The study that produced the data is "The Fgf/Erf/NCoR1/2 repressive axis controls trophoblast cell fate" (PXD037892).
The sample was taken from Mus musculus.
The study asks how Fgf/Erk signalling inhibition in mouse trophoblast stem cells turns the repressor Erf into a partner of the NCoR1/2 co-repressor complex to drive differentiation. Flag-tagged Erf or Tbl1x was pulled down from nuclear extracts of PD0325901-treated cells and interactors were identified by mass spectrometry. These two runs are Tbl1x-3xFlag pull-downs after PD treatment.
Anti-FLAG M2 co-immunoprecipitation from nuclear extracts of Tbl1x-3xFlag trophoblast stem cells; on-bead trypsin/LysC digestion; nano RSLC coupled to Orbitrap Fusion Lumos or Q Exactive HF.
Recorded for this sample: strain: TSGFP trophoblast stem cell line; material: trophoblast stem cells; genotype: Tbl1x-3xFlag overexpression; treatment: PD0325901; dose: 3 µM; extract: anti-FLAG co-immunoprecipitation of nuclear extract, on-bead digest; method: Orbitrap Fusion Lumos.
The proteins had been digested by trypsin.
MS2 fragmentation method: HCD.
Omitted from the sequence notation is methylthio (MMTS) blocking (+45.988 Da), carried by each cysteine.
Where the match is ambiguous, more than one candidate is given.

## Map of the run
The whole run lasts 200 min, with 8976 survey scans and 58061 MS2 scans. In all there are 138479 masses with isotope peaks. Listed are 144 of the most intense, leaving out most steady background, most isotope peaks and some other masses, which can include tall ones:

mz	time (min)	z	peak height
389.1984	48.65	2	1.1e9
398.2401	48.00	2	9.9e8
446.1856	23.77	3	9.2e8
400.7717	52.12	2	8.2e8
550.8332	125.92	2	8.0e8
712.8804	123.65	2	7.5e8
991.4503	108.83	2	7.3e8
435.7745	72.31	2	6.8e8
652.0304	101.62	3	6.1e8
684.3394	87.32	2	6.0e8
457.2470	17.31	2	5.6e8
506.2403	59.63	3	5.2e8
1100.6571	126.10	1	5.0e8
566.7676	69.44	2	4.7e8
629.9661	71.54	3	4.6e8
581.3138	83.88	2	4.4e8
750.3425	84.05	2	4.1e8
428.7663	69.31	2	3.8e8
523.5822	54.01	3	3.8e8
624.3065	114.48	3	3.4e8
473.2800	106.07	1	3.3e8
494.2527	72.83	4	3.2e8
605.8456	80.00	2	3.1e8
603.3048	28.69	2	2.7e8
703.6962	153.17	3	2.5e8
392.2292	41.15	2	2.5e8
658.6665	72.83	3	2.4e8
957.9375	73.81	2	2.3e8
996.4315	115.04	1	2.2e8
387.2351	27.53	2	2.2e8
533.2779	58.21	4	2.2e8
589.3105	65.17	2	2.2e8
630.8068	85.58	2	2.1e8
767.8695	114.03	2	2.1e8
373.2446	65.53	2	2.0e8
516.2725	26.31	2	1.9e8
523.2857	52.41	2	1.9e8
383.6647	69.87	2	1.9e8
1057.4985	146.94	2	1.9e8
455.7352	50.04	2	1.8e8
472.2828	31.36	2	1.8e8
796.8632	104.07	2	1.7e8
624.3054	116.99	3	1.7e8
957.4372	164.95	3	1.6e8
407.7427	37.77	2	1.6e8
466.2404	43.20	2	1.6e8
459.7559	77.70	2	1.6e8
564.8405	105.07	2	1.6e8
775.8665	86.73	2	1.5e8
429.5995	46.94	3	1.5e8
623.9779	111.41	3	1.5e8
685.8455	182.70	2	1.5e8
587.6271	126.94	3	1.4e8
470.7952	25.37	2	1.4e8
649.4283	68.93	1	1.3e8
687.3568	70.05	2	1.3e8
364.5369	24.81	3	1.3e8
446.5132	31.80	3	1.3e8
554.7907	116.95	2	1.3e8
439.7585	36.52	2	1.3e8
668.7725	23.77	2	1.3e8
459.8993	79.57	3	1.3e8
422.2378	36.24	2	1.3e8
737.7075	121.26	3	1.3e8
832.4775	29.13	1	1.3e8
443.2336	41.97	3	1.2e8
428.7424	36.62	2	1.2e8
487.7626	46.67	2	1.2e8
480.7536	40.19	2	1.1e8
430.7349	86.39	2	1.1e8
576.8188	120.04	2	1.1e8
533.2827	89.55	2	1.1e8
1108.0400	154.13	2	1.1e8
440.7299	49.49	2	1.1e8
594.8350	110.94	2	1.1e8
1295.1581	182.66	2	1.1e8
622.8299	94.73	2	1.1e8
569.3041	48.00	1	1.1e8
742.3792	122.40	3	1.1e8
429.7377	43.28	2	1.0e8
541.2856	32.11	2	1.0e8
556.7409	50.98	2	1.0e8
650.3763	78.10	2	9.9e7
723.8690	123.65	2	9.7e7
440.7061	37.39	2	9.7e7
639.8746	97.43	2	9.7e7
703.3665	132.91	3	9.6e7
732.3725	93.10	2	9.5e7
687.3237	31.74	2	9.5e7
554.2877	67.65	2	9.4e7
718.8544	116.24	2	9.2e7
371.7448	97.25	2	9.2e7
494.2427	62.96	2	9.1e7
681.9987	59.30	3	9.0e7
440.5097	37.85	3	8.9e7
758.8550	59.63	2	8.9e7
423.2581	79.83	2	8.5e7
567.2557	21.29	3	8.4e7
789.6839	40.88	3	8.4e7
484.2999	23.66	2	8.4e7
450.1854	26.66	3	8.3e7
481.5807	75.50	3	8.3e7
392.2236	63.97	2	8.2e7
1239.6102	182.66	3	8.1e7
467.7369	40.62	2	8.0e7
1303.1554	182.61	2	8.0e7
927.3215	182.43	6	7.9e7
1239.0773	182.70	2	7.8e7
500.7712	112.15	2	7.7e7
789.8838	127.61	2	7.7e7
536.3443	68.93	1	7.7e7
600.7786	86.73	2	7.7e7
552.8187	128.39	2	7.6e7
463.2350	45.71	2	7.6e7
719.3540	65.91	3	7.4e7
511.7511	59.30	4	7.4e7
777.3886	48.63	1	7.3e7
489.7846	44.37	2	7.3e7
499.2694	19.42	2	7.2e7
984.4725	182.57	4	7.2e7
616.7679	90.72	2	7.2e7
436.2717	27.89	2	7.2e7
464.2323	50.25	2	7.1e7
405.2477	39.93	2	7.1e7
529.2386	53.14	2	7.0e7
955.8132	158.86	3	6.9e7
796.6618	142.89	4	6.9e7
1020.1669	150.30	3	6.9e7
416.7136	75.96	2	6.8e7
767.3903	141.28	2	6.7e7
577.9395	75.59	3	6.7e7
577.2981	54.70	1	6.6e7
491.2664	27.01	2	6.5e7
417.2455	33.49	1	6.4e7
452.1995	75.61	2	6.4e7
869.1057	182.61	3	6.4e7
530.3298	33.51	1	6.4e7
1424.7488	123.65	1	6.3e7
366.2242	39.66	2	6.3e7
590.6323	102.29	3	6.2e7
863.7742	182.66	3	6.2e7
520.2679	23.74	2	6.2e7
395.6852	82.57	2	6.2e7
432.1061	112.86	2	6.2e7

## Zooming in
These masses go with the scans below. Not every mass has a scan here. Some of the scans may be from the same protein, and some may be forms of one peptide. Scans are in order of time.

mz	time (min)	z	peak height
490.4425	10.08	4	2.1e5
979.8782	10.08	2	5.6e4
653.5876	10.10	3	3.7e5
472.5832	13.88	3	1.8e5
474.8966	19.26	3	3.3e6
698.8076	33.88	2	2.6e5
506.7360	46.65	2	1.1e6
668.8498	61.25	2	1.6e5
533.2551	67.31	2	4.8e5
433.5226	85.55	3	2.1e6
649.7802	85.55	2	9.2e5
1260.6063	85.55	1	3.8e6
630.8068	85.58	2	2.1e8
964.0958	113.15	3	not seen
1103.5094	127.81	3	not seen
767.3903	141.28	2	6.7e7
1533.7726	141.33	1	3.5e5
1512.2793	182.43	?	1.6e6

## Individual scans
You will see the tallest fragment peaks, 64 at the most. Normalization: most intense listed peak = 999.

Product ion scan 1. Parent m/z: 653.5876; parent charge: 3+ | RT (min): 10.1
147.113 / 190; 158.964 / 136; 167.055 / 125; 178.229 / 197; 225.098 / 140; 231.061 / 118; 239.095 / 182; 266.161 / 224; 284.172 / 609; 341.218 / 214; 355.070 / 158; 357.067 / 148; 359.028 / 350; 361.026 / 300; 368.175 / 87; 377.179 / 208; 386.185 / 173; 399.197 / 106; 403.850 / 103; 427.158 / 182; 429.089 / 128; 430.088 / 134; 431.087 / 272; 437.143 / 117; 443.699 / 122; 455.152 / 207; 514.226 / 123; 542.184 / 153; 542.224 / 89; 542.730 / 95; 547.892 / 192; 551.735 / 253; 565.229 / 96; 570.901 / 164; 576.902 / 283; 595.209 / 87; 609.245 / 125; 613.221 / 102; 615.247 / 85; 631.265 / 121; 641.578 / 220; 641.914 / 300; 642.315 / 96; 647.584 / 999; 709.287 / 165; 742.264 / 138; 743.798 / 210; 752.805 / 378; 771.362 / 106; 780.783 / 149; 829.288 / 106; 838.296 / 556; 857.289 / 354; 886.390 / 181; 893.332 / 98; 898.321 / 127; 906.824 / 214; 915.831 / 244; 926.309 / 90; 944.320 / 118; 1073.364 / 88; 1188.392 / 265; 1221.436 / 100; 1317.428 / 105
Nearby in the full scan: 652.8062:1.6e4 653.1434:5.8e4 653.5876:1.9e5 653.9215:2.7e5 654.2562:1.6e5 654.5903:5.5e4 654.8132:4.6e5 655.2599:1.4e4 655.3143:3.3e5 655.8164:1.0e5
Peak annotations: [(147.113, "y1+"), (284.172, "y2+"), (399.197, "y3+"), (514.226, "y4+"), (642.315, "y5+"), (771.362, "y6+"), (386.185, "y6++"), (886.390, "y7+"), (443.699, "y7++"), (551.735, "y9++"), (609.245, "y10++"), (709.287, "y12++"), (752.805, "y13++"), (547.892, "y14+++"), (576.902, "y15+++"), (615.247, "y16+++"), (231.061, "b2+"), (455.152, "b4+"), (542.184, "b5+"), (613.221, "b6+"), (742.264, "b7+"), (857.289, "b8+"), (944.320, "b9+"), (1073.364, "b10+"), (1188.392, "b11+"), (1317.428, "b12+"), (780.783, "b14++"), (838.296, "b15++"), (906.824, "b16++"), (266.161, "y2-H2O+"), (377.179, "y6-H2O++"), (542.730, "y9-H2O++"), (743.798, "y13-H2O++"), (437.143, "b4-H2O+"), (595.209, "b6-H2O+"), (926.309, "b9-H2O+"), (829.288, "b15-H2O++"), (427.158, "a4+"), (647.584, "parent-H2O+++"), (225.098, "int(SH)")]
Top candidate: DDSHSAEDSEDEKDDHK (confidence 99%)
Protein: Nuclear ubiquitous casein and cyclin-dependent kinase substrate 1 (Nucks1, Q80XU3)

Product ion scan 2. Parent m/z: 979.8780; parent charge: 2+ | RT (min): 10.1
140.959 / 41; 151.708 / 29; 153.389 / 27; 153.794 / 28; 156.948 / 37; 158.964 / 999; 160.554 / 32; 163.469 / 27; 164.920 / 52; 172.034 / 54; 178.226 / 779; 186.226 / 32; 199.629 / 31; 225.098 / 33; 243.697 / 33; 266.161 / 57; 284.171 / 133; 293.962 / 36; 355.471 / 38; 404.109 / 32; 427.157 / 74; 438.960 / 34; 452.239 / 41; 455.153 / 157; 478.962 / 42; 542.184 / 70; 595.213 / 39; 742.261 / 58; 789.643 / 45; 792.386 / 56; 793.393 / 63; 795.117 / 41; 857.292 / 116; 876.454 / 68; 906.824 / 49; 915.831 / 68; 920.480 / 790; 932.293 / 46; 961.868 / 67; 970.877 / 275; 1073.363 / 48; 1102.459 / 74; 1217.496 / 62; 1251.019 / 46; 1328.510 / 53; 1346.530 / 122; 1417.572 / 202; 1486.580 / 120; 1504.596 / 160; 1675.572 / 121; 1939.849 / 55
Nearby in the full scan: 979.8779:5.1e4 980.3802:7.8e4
The same neutral mass as scan 1, at another charge and at about the same time. Recurring here: scan 1's b4+, b5+, b7+, b8+, b10+, b16++ and y2+.
Peak annotations: [(284.171, "y2+"), (1102.459, "y9+"), (1217.496, "y10+"), (1346.530, "y11+"), (1417.572, "y12+"), (1504.596, "y13+"), (455.153, "b4+"), (542.184, "b5+"), (742.261, "b7+"), (857.292, "b8+"), (1073.363, "b10+"), (1675.572, "b15+"), (906.824, "b16++"), (266.161, "y2-H2O+"), (1328.510, "y11-H2O+"), (1486.580, "y13-H2O+"), (595.213, "b6-H2O+"), (427.157, "a4+"), (970.877, "parent-H2O++")]
Top candidate: DDSHSAEDSEDEKDDHK (confidence 99%)
Protein: Nuclear ubiquitous casein and cyclin-dependent kinase substrate 1 (Nucks1, Q80XU3)

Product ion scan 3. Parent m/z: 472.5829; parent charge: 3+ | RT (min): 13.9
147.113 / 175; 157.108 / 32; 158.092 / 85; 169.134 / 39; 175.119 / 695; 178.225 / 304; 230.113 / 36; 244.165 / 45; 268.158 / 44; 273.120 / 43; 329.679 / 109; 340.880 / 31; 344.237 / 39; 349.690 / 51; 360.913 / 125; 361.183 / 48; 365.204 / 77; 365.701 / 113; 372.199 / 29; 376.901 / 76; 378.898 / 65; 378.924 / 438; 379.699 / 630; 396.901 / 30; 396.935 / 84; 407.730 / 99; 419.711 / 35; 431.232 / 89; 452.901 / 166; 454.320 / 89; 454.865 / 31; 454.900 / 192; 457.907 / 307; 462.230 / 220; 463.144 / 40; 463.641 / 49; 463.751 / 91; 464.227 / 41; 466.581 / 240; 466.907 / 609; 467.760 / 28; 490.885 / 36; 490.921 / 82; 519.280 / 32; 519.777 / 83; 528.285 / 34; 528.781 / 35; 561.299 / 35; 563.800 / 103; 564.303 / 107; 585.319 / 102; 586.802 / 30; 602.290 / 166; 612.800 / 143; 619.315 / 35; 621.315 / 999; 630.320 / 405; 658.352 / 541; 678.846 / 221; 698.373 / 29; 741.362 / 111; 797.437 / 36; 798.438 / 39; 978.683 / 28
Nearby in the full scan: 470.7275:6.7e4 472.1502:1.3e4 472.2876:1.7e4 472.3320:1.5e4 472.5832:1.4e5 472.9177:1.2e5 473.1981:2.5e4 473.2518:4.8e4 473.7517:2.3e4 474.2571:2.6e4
Peak annotations: [(175.119, "y1+"), (361.183, "y3+"), (462.230, "y4+"), (561.299, "y5+"), (658.352, "y6+"), (329.679, "y6++"), (407.730, "y7++"), (586.802, "y10++"), (630.320, "y11++"), (372.199, "b3+"), (602.290, "b5+"), (379.699, "b6++"), (528.285, "b9++"), (563.800, "b10++"), (621.315, "b11++"), (157.108, "y1-H2O+"), (158.092, "y1-NH3+"), (273.120, "y2-NH3+"), (741.362, "b6-NH3+"), (419.711, "b7-NH3++"), (519.280, "b9-H2O++"), (612.800, "b11-NH3++"), (466.581, "parent-H2O+++"), (466.907, "parent-NH3+++"), (230.113, "int(QT)"), (564.303, "b10++ isotope")]
Top candidate: RSQTERPVTADR (confidence 99%)
Protein: Signal-induced proliferation-associated 1-like protein 1 (Sipa1l1, Q8C0T5)

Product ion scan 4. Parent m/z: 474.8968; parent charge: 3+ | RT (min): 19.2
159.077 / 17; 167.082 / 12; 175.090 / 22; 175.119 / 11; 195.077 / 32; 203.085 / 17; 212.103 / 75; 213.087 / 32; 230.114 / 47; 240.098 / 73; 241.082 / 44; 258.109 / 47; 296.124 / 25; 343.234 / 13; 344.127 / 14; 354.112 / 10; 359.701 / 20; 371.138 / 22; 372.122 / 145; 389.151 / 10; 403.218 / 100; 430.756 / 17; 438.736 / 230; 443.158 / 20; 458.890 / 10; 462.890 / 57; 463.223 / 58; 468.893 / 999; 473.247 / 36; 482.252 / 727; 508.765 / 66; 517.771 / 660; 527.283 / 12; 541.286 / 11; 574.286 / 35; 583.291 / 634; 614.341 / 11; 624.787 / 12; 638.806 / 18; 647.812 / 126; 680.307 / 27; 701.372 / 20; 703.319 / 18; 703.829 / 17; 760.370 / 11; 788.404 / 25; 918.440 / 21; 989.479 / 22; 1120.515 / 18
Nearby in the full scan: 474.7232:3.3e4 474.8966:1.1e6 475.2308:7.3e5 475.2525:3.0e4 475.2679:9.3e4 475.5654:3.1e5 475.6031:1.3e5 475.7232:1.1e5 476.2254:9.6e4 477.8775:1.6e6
Peak annotations: [(343.234, "y3+"), (482.252, "y8++"), (517.771, "y9++"), (583.291, "y10++"), (647.812, "y11++"), (258.109, "b2+"), (389.151, "b3+"), (473.247, "y8-H2O++"), (508.765, "y9-H2O++"), (574.286, "y10-H2O++"), (638.806, "y11-H2O++"), (240.098, "b2-H2O+"), (241.082, "b2-NH3+"), (371.138, "b3-H2O+"), (372.122, "b3-NH3+"), (443.158, "b4-NH3+"), (230.114, "a2+"), (468.893, "parent-H2O+++"), (175.090, "int(MA-CO)"), (203.085, "int(MA)")]
Top candidate: QEMALTCEKPVK (confidence 85%)
Protein: Multimerin-1 (Mmrn1, B2RPV6)

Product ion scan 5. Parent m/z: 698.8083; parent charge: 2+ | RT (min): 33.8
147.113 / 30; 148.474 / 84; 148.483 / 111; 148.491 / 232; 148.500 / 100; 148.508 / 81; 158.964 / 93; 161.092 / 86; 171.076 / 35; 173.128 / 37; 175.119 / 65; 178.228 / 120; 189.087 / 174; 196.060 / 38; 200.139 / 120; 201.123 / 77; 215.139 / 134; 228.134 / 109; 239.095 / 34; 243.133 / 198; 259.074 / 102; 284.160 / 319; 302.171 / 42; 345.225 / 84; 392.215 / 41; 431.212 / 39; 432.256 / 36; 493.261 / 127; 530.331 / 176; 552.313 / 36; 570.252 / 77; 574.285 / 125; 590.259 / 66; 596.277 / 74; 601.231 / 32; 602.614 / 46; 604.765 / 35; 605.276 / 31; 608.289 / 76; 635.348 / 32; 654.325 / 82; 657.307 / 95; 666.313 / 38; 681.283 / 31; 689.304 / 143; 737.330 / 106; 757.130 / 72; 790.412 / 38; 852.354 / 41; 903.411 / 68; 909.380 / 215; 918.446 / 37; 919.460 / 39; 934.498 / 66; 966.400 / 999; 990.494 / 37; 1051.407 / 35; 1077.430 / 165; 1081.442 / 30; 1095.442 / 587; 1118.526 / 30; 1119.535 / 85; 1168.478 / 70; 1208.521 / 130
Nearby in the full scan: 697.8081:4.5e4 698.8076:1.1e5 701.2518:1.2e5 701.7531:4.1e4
Peak annotations: [(147.113, "y1+"), (392.215, "y4+"), (493.261, "y5+"), (608.289, "y6+"), (737.330, "y7+"), (852.354, "y8+"), (909.380, "y9+"), (966.400, "y10+"), (1095.442, "y11+"), (1208.521, "y12+"), (604.765, "y12++"), (189.087, "b2+"), (302.171, "b3+"), (431.212, "b4+"), (200.139, "y2-H2O+"), (201.123, "y2-NH3+"), (1077.430, "y11-H2O+"), (171.076, "b2-H2O+"), (284.160, "b3-H2O+"), (161.092, "a2+"), (215.139, "int(LE-CO)"), (243.133, "int(LE)")]
Top candidate: TSLEGGDEDTSSAK (confidence 99%)
Protein: Ligand dependent nuclear receptor corepressor (Lcor, A0A571BF12)

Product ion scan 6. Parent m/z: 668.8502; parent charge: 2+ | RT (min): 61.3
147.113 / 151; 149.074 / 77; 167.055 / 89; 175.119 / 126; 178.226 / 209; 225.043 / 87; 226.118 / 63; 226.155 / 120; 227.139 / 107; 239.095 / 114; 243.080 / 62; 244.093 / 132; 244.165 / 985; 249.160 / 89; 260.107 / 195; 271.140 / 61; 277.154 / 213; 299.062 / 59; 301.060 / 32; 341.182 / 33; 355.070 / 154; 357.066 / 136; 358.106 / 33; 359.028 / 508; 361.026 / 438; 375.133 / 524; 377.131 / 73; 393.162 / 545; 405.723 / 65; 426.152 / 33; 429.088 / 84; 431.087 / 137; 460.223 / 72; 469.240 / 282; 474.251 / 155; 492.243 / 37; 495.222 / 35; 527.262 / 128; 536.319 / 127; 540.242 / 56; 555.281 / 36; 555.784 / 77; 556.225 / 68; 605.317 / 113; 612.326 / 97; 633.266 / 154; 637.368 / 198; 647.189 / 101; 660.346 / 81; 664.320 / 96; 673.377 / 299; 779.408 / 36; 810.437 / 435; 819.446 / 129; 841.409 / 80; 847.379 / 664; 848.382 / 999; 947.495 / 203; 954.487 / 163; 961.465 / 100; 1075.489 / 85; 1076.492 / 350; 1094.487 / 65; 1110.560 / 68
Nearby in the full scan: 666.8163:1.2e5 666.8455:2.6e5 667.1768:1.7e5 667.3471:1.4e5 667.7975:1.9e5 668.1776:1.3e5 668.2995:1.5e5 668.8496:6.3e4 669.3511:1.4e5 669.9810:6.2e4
Peak annotations: [(175.119, "y1+"), (536.319, "y4+"), (673.377, "y5+"), (810.437, "y6+"), (405.723, "y6++"), (947.495, "y7+"), (474.251, "y7++"), (1110.560, "y8+"), (555.784, "y8++"), (612.326, "y9++"), (227.139, "b2+"), (527.262, "b4+"), (664.320, "b5+")]
Top candidate: (+42.01)-ALYHHHFITR (confidence 99%)
Protein: Interleukin enhancer binding factor 3 (Ilf3, A0A1L1STE4)

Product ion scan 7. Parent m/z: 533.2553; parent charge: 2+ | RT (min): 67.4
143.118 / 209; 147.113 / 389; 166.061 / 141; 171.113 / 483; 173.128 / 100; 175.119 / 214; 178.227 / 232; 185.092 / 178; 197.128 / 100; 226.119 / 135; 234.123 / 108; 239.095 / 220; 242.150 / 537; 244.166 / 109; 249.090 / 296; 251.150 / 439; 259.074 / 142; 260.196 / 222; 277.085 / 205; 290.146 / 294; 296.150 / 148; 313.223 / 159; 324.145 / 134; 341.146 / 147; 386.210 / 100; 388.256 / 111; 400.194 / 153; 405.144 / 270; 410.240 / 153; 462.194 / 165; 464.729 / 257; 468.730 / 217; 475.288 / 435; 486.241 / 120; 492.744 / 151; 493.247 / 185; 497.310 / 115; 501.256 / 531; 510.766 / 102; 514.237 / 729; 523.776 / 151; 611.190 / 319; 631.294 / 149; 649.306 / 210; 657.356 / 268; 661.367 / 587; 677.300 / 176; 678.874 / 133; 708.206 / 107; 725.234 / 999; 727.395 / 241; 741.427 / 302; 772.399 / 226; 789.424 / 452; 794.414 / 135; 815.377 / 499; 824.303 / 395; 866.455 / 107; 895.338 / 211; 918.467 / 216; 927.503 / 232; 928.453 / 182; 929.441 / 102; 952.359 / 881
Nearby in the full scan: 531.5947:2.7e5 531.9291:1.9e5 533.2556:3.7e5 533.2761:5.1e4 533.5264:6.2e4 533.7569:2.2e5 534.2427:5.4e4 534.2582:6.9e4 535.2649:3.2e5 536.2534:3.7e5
Peak annotations: [(147.113, "y1+"), (260.196, "y2+"), (388.256, "y3+"), (475.288, "y4+"), (661.367, "y5+"), (789.424, "y6+"), (918.467, "y7+"), (277.085, "b2+"), (405.144, "b3+"), (772.399, "y6-NH3+"), (386.210, "y6-H2O++"), (259.074, "b2-H2O+"), (341.146, "b3-CH4SO+"), (249.090, "a2+"), (501.256, "parent-CH4SO++")]
Top candidate: M(+15.99)EQWSQLK (confidence 99%)
Protein: Activated RNA polymerase II transcriptional coactivator p15 (Sub1, P11031)

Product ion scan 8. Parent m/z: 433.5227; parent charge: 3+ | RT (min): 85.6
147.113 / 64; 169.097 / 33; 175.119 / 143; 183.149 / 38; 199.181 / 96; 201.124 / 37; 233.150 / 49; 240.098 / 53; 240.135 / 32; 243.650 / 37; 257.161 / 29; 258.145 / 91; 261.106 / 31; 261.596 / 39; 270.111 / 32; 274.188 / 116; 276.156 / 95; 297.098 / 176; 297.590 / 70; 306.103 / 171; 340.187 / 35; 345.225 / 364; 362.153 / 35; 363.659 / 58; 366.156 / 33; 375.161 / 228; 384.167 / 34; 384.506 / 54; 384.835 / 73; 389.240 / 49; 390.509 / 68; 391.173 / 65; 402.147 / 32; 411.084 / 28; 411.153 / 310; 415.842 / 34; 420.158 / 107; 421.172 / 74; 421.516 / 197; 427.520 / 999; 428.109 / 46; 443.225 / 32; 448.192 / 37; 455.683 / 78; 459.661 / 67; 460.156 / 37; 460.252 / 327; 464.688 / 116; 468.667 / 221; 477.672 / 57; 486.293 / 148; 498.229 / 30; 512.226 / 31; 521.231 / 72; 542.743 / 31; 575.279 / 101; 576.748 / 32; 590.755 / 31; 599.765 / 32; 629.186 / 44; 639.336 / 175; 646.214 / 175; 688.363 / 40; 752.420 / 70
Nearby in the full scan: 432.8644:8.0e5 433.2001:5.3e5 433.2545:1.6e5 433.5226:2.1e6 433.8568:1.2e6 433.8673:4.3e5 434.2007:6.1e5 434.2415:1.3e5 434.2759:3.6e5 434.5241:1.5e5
Peak annotations: [(175.119, "y1+"), (274.188, "y2+"), (345.225, "y3+"), (460.252, "y4+"), (575.279, "y5+"), (688.363, "y6+"), (421.172, "y7++"), (464.688, "y8++"), (521.231, "y9++"), (390.509, "y10+++"), (257.161, "y2-NH3+"), (443.225, "y4-NH3+"), (455.683, "y8-H2O++"), (512.226, "y9-H2O++"), (576.748, "y10-NH3++"), (240.098, "b2-H2O+"), (427.520, "parent-H2O+++"), (201.124, "int(IS)")]
Top candidate: EQISDIDDAVR with a calcium ion in place of two protons (+37.947 Da); the site is not settled (confidence 90%)
Protein: Activated RNA polymerase II transcriptional coactivator p15 (Sub1, P11031)

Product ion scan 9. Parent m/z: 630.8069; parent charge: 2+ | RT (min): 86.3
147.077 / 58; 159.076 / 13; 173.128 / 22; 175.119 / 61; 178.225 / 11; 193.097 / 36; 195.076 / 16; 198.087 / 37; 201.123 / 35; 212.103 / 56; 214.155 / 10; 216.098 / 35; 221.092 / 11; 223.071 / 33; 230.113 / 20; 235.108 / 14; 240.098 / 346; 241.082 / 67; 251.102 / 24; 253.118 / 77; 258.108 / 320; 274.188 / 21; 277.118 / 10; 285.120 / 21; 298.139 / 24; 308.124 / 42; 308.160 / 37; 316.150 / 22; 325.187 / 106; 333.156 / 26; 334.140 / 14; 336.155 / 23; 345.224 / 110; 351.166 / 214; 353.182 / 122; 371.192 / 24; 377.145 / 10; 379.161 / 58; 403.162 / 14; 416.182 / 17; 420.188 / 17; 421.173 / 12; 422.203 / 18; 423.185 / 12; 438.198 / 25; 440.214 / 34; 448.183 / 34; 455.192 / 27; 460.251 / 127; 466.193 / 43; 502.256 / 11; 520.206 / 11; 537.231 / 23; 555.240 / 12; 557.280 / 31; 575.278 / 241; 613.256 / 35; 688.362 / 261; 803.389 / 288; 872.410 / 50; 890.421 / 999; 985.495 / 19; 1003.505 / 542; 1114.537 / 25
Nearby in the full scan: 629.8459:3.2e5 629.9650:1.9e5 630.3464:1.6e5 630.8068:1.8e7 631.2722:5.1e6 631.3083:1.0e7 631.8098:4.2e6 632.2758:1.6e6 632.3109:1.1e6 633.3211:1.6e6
Compared with scan 8, the neutral mass is about 37.95 Da lighter. Shared peaks include scan 8's y1+, y2+, y3+, y4+, y5+ and y6+. Moved by the same mass, divided by the ion's charge: that scan's y9++ to 502.256.
Peak annotations: [(175.119, "y1+"), (274.188, "y2+"), (345.224, "y3+"), (460.251, "y4+"), (575.278, "y5+"), (688.362, "y6+"), (803.389, "y7+"), (890.421, "y8+"), (1003.505, "y9+"), (502.256, "y9++"), (258.108, "b2+"), (371.192, "b3+"), (872.410, "y8-H2O+"), (985.495, "y9-H2O+"), (1114.537, "y10-NH3+"), (557.280, "y10-H2O++"), (240.098, "b2-H2O+"), (241.082, "b2-NH3+"), (353.182, "b3-H2O+"), (440.214, "b4-H2O+"), (555.240, "b5-H2O+"), (230.113, "a2+"), (173.128, "int(IS-CO)"), (201.123, "int(IS)"), (298.139, "int(ISD-H2O)"), (316.150, "int(ISD)")]
Top candidate: EQISDIDDAVR (confidence 99%)
Protein: Activated RNA polymerase II transcriptional coactivator p15 (Sub1, P11031)

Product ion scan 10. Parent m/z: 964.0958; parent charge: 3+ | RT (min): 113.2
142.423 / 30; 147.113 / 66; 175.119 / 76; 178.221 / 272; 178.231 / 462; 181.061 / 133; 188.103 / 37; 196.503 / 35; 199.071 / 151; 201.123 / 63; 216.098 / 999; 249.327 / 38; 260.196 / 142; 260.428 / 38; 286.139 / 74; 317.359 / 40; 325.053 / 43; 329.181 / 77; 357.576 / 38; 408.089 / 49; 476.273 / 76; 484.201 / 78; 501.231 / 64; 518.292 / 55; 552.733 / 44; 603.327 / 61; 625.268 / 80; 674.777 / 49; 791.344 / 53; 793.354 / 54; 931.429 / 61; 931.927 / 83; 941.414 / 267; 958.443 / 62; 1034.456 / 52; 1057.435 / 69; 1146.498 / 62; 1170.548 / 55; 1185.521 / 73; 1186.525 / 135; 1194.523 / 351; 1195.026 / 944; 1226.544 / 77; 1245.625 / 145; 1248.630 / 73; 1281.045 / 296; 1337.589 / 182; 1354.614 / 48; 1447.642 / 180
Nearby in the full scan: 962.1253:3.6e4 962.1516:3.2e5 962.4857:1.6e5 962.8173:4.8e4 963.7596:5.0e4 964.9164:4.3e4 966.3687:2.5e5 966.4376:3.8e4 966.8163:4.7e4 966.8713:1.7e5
Peak annotations: [(147.113, "y1+"), (260.196, "y2+"), (476.273, "y4+"), (625.268, "y5+"), (941.414, "y9+"), (1226.544, "y12+"), (1194.523, "y23++"), (216.098, "b2+"), (329.181, "b3+"), (501.231, "b5+"), (1447.642, "b14+"), (1185.521, "y23-H2O++"), (199.071, "b2-NH3+"), (484.201, "b5-NH3+"), (188.103, "a2+"), (286.139, "int(LGD)"), (1195.026, "y23++ isotope")]
Top candidate: SQLGDPSSSDRYPGSQGLDSSAACSEIK at M+2 (confidence 80%); SQLGDPSSSDRYPGSQ(+0.98)GLDSSAACSEIK at M+1 (confidence 10%)
Deamidation and a 13C precursor both add about 1 Da.
Protein: Ligand dependent nuclear receptor corepressor (Lcor, A0A571BF12)

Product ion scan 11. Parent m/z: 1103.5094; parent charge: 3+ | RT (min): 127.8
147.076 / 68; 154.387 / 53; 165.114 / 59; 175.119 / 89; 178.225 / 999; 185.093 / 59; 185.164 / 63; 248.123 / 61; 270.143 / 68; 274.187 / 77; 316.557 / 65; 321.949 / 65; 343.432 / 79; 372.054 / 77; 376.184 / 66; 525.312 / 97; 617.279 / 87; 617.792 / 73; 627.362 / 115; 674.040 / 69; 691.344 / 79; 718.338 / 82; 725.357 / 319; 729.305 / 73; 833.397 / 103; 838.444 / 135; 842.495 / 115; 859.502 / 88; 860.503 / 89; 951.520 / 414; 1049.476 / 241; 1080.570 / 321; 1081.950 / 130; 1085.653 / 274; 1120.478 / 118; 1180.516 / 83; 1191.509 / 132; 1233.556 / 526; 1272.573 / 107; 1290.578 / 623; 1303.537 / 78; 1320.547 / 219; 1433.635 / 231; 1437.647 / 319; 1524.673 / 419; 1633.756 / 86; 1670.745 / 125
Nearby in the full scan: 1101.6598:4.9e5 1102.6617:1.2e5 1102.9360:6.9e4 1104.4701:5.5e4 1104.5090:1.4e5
Peak annotations: [(175.119, "y1+"), (274.187, "y2+"), (833.397, "y7+"), (1049.476, "y9+"), (1233.556, "y11+"), (617.279, "y11++"), (1290.578, "y12+"), (1437.647, "y13+"), (1524.673, "y14+"), (725.357, "b6+"), (838.444, "b7+"), (951.520, "b8+"), (1080.570, "b9+"), (1670.745, "b15+"), (1272.573, "y12-H2O+"), (185.093, "int(PS)")]
Top candidate: LRENPDLIESEDGSDISFGPSSEDSVEEVR at M+1 (confidence 90%)
Protein: Ligand dependent nuclear receptor corepressor (Lcor, A0A571BF12)

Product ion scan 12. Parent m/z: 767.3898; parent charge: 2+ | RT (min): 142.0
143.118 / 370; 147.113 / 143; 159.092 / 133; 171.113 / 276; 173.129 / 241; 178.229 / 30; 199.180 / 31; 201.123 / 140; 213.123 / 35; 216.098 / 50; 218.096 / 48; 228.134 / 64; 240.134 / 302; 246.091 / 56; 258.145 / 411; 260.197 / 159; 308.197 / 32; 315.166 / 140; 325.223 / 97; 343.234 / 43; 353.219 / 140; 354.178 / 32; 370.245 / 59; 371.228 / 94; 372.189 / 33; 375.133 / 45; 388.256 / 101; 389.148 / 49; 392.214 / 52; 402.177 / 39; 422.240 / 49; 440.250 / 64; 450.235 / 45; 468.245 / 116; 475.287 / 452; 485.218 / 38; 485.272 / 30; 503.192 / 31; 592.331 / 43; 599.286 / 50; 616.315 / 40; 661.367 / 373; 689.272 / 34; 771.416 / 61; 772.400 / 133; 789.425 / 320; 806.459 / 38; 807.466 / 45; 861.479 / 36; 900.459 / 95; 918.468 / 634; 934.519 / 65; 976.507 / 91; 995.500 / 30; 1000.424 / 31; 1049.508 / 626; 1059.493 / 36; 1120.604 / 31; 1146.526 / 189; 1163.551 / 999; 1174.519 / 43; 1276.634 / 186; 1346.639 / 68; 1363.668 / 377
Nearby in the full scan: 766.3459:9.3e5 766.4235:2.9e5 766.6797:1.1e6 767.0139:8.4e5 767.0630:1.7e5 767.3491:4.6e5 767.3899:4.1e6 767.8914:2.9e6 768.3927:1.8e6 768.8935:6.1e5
Against scan 7, the neutral mass is about 468.27 Da heavier. Shared peaks include scan 7's y1+, y2+, y3+, y4+, y5+, y6+ and y7+.
Peak annotations: [(147.113, "y1+"), (260.197, "y2+"), (388.256, "y3+"), (475.287, "y4+"), (661.367, "y5+"), (789.425, "y6+"), (918.468, "y7+"), (1049.508, "y8+"), (1163.551, "y9+"), (1276.634, "y10+"), (1363.668, "y11+"), (171.113, "b2+"), (258.145, "b3+"), (371.228, "b4+"), (485.272, "b5+"), (616.315, "b6+"), (1059.493, "b9+"), (1146.526, "b10+"), (370.245, "y3-H2O+"), (771.416, "y6-H2O+"), (772.400, "y6-NH3+"), (900.459, "y7-H2O+"), (1346.639, "y11-NH3+"), (240.134, "b3-H2O+"), (353.219, "b4-H2O+"), (468.245, "b5-NH3+"), (599.286, "b6-NH3+"), (143.118, "a2+"), (343.234, "a4+"), (173.129, "int(IS-CO)"), (201.123, "int(IS)"), (216.098, "int(SQ)"), (218.096, "int(NM-CO)"), (228.134, "int(LN)"), (246.091, "int(NM)"), (315.166, "int(SLN)"), (375.133, "int(NME)"), (389.148, "int(MEQ)"), (402.177, "int(QWS)"), (503.192, "int(NMEQ)"), (159.092, "imm(W)")]
Top candidate: GISLNMEQWSQLK (confidence 99%)
Protein: Activated RNA polymerase II transcriptional coactivator p15 (Sub1, P11031)

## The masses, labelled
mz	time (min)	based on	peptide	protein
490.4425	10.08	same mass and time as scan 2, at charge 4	DDSHSAEDSEDEKDDHK	Nucks1
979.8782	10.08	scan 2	DDSHSAEDSEDEKDDHK	Nucks1
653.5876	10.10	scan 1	DDSHSAEDSEDEKDDHK	Nucks1
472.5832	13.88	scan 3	RSQTERPVTADR	Sipa1l1
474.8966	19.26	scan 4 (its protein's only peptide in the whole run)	QEMALTCEKPVK	Mmrn1 (rests on one peptide)
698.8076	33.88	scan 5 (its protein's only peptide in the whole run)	TSLEGGDEDTSSAK	Lcor (rests on one peptide)
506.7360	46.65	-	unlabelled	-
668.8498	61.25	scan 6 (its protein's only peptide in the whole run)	(+42.01)-ALYHHHFITR	Ilf3 (rests on one peptide)
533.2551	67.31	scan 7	M(+15.99)EQWSQLK	Sub1
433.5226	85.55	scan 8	EQISDIDDAVR, carrying a calcium ion in place of two protons (+37.947 Da) at an undetermined site	Sub1
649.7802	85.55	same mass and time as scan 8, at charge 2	EQISDIDDAVR with a calcium ion in place of two protons (+37.947 Da) (unlocalised)	Sub1
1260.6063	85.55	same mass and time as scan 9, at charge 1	EQISDIDDAVR	Sub1
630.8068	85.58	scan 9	EQISDIDDAVR	Sub1
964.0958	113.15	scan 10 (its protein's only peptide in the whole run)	SQLGDPSSSDRYPGSQGLDSSAACSEIK at M+2 (uncertain)	Lcor (rests on one peptide)
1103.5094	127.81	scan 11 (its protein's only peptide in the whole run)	LRENPDLIESEDGSDISFGPSSEDSVEEVR at M+1	Lcor (rests on one peptide)
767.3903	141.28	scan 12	GISLNMEQWSQLK	Sub1
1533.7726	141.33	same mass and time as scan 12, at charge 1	GISLNMEQWSQLK	Sub1
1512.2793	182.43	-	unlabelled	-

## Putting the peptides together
- Scans 5, 10 and 11: 3 peptides of Ligand dependent nuclear receptor corepressor (Lcor, A0A571BF12). These scans cover residues 717-730, 972-999 and 1413-1442 of its 1696 residues.
- Scans 7, 8, 9 and 12: 3 peptides of Activated RNA polymerase II transcriptional coactivator p15 (Sub1, P11031). These scans cover residues 102-125 of its 127 residues.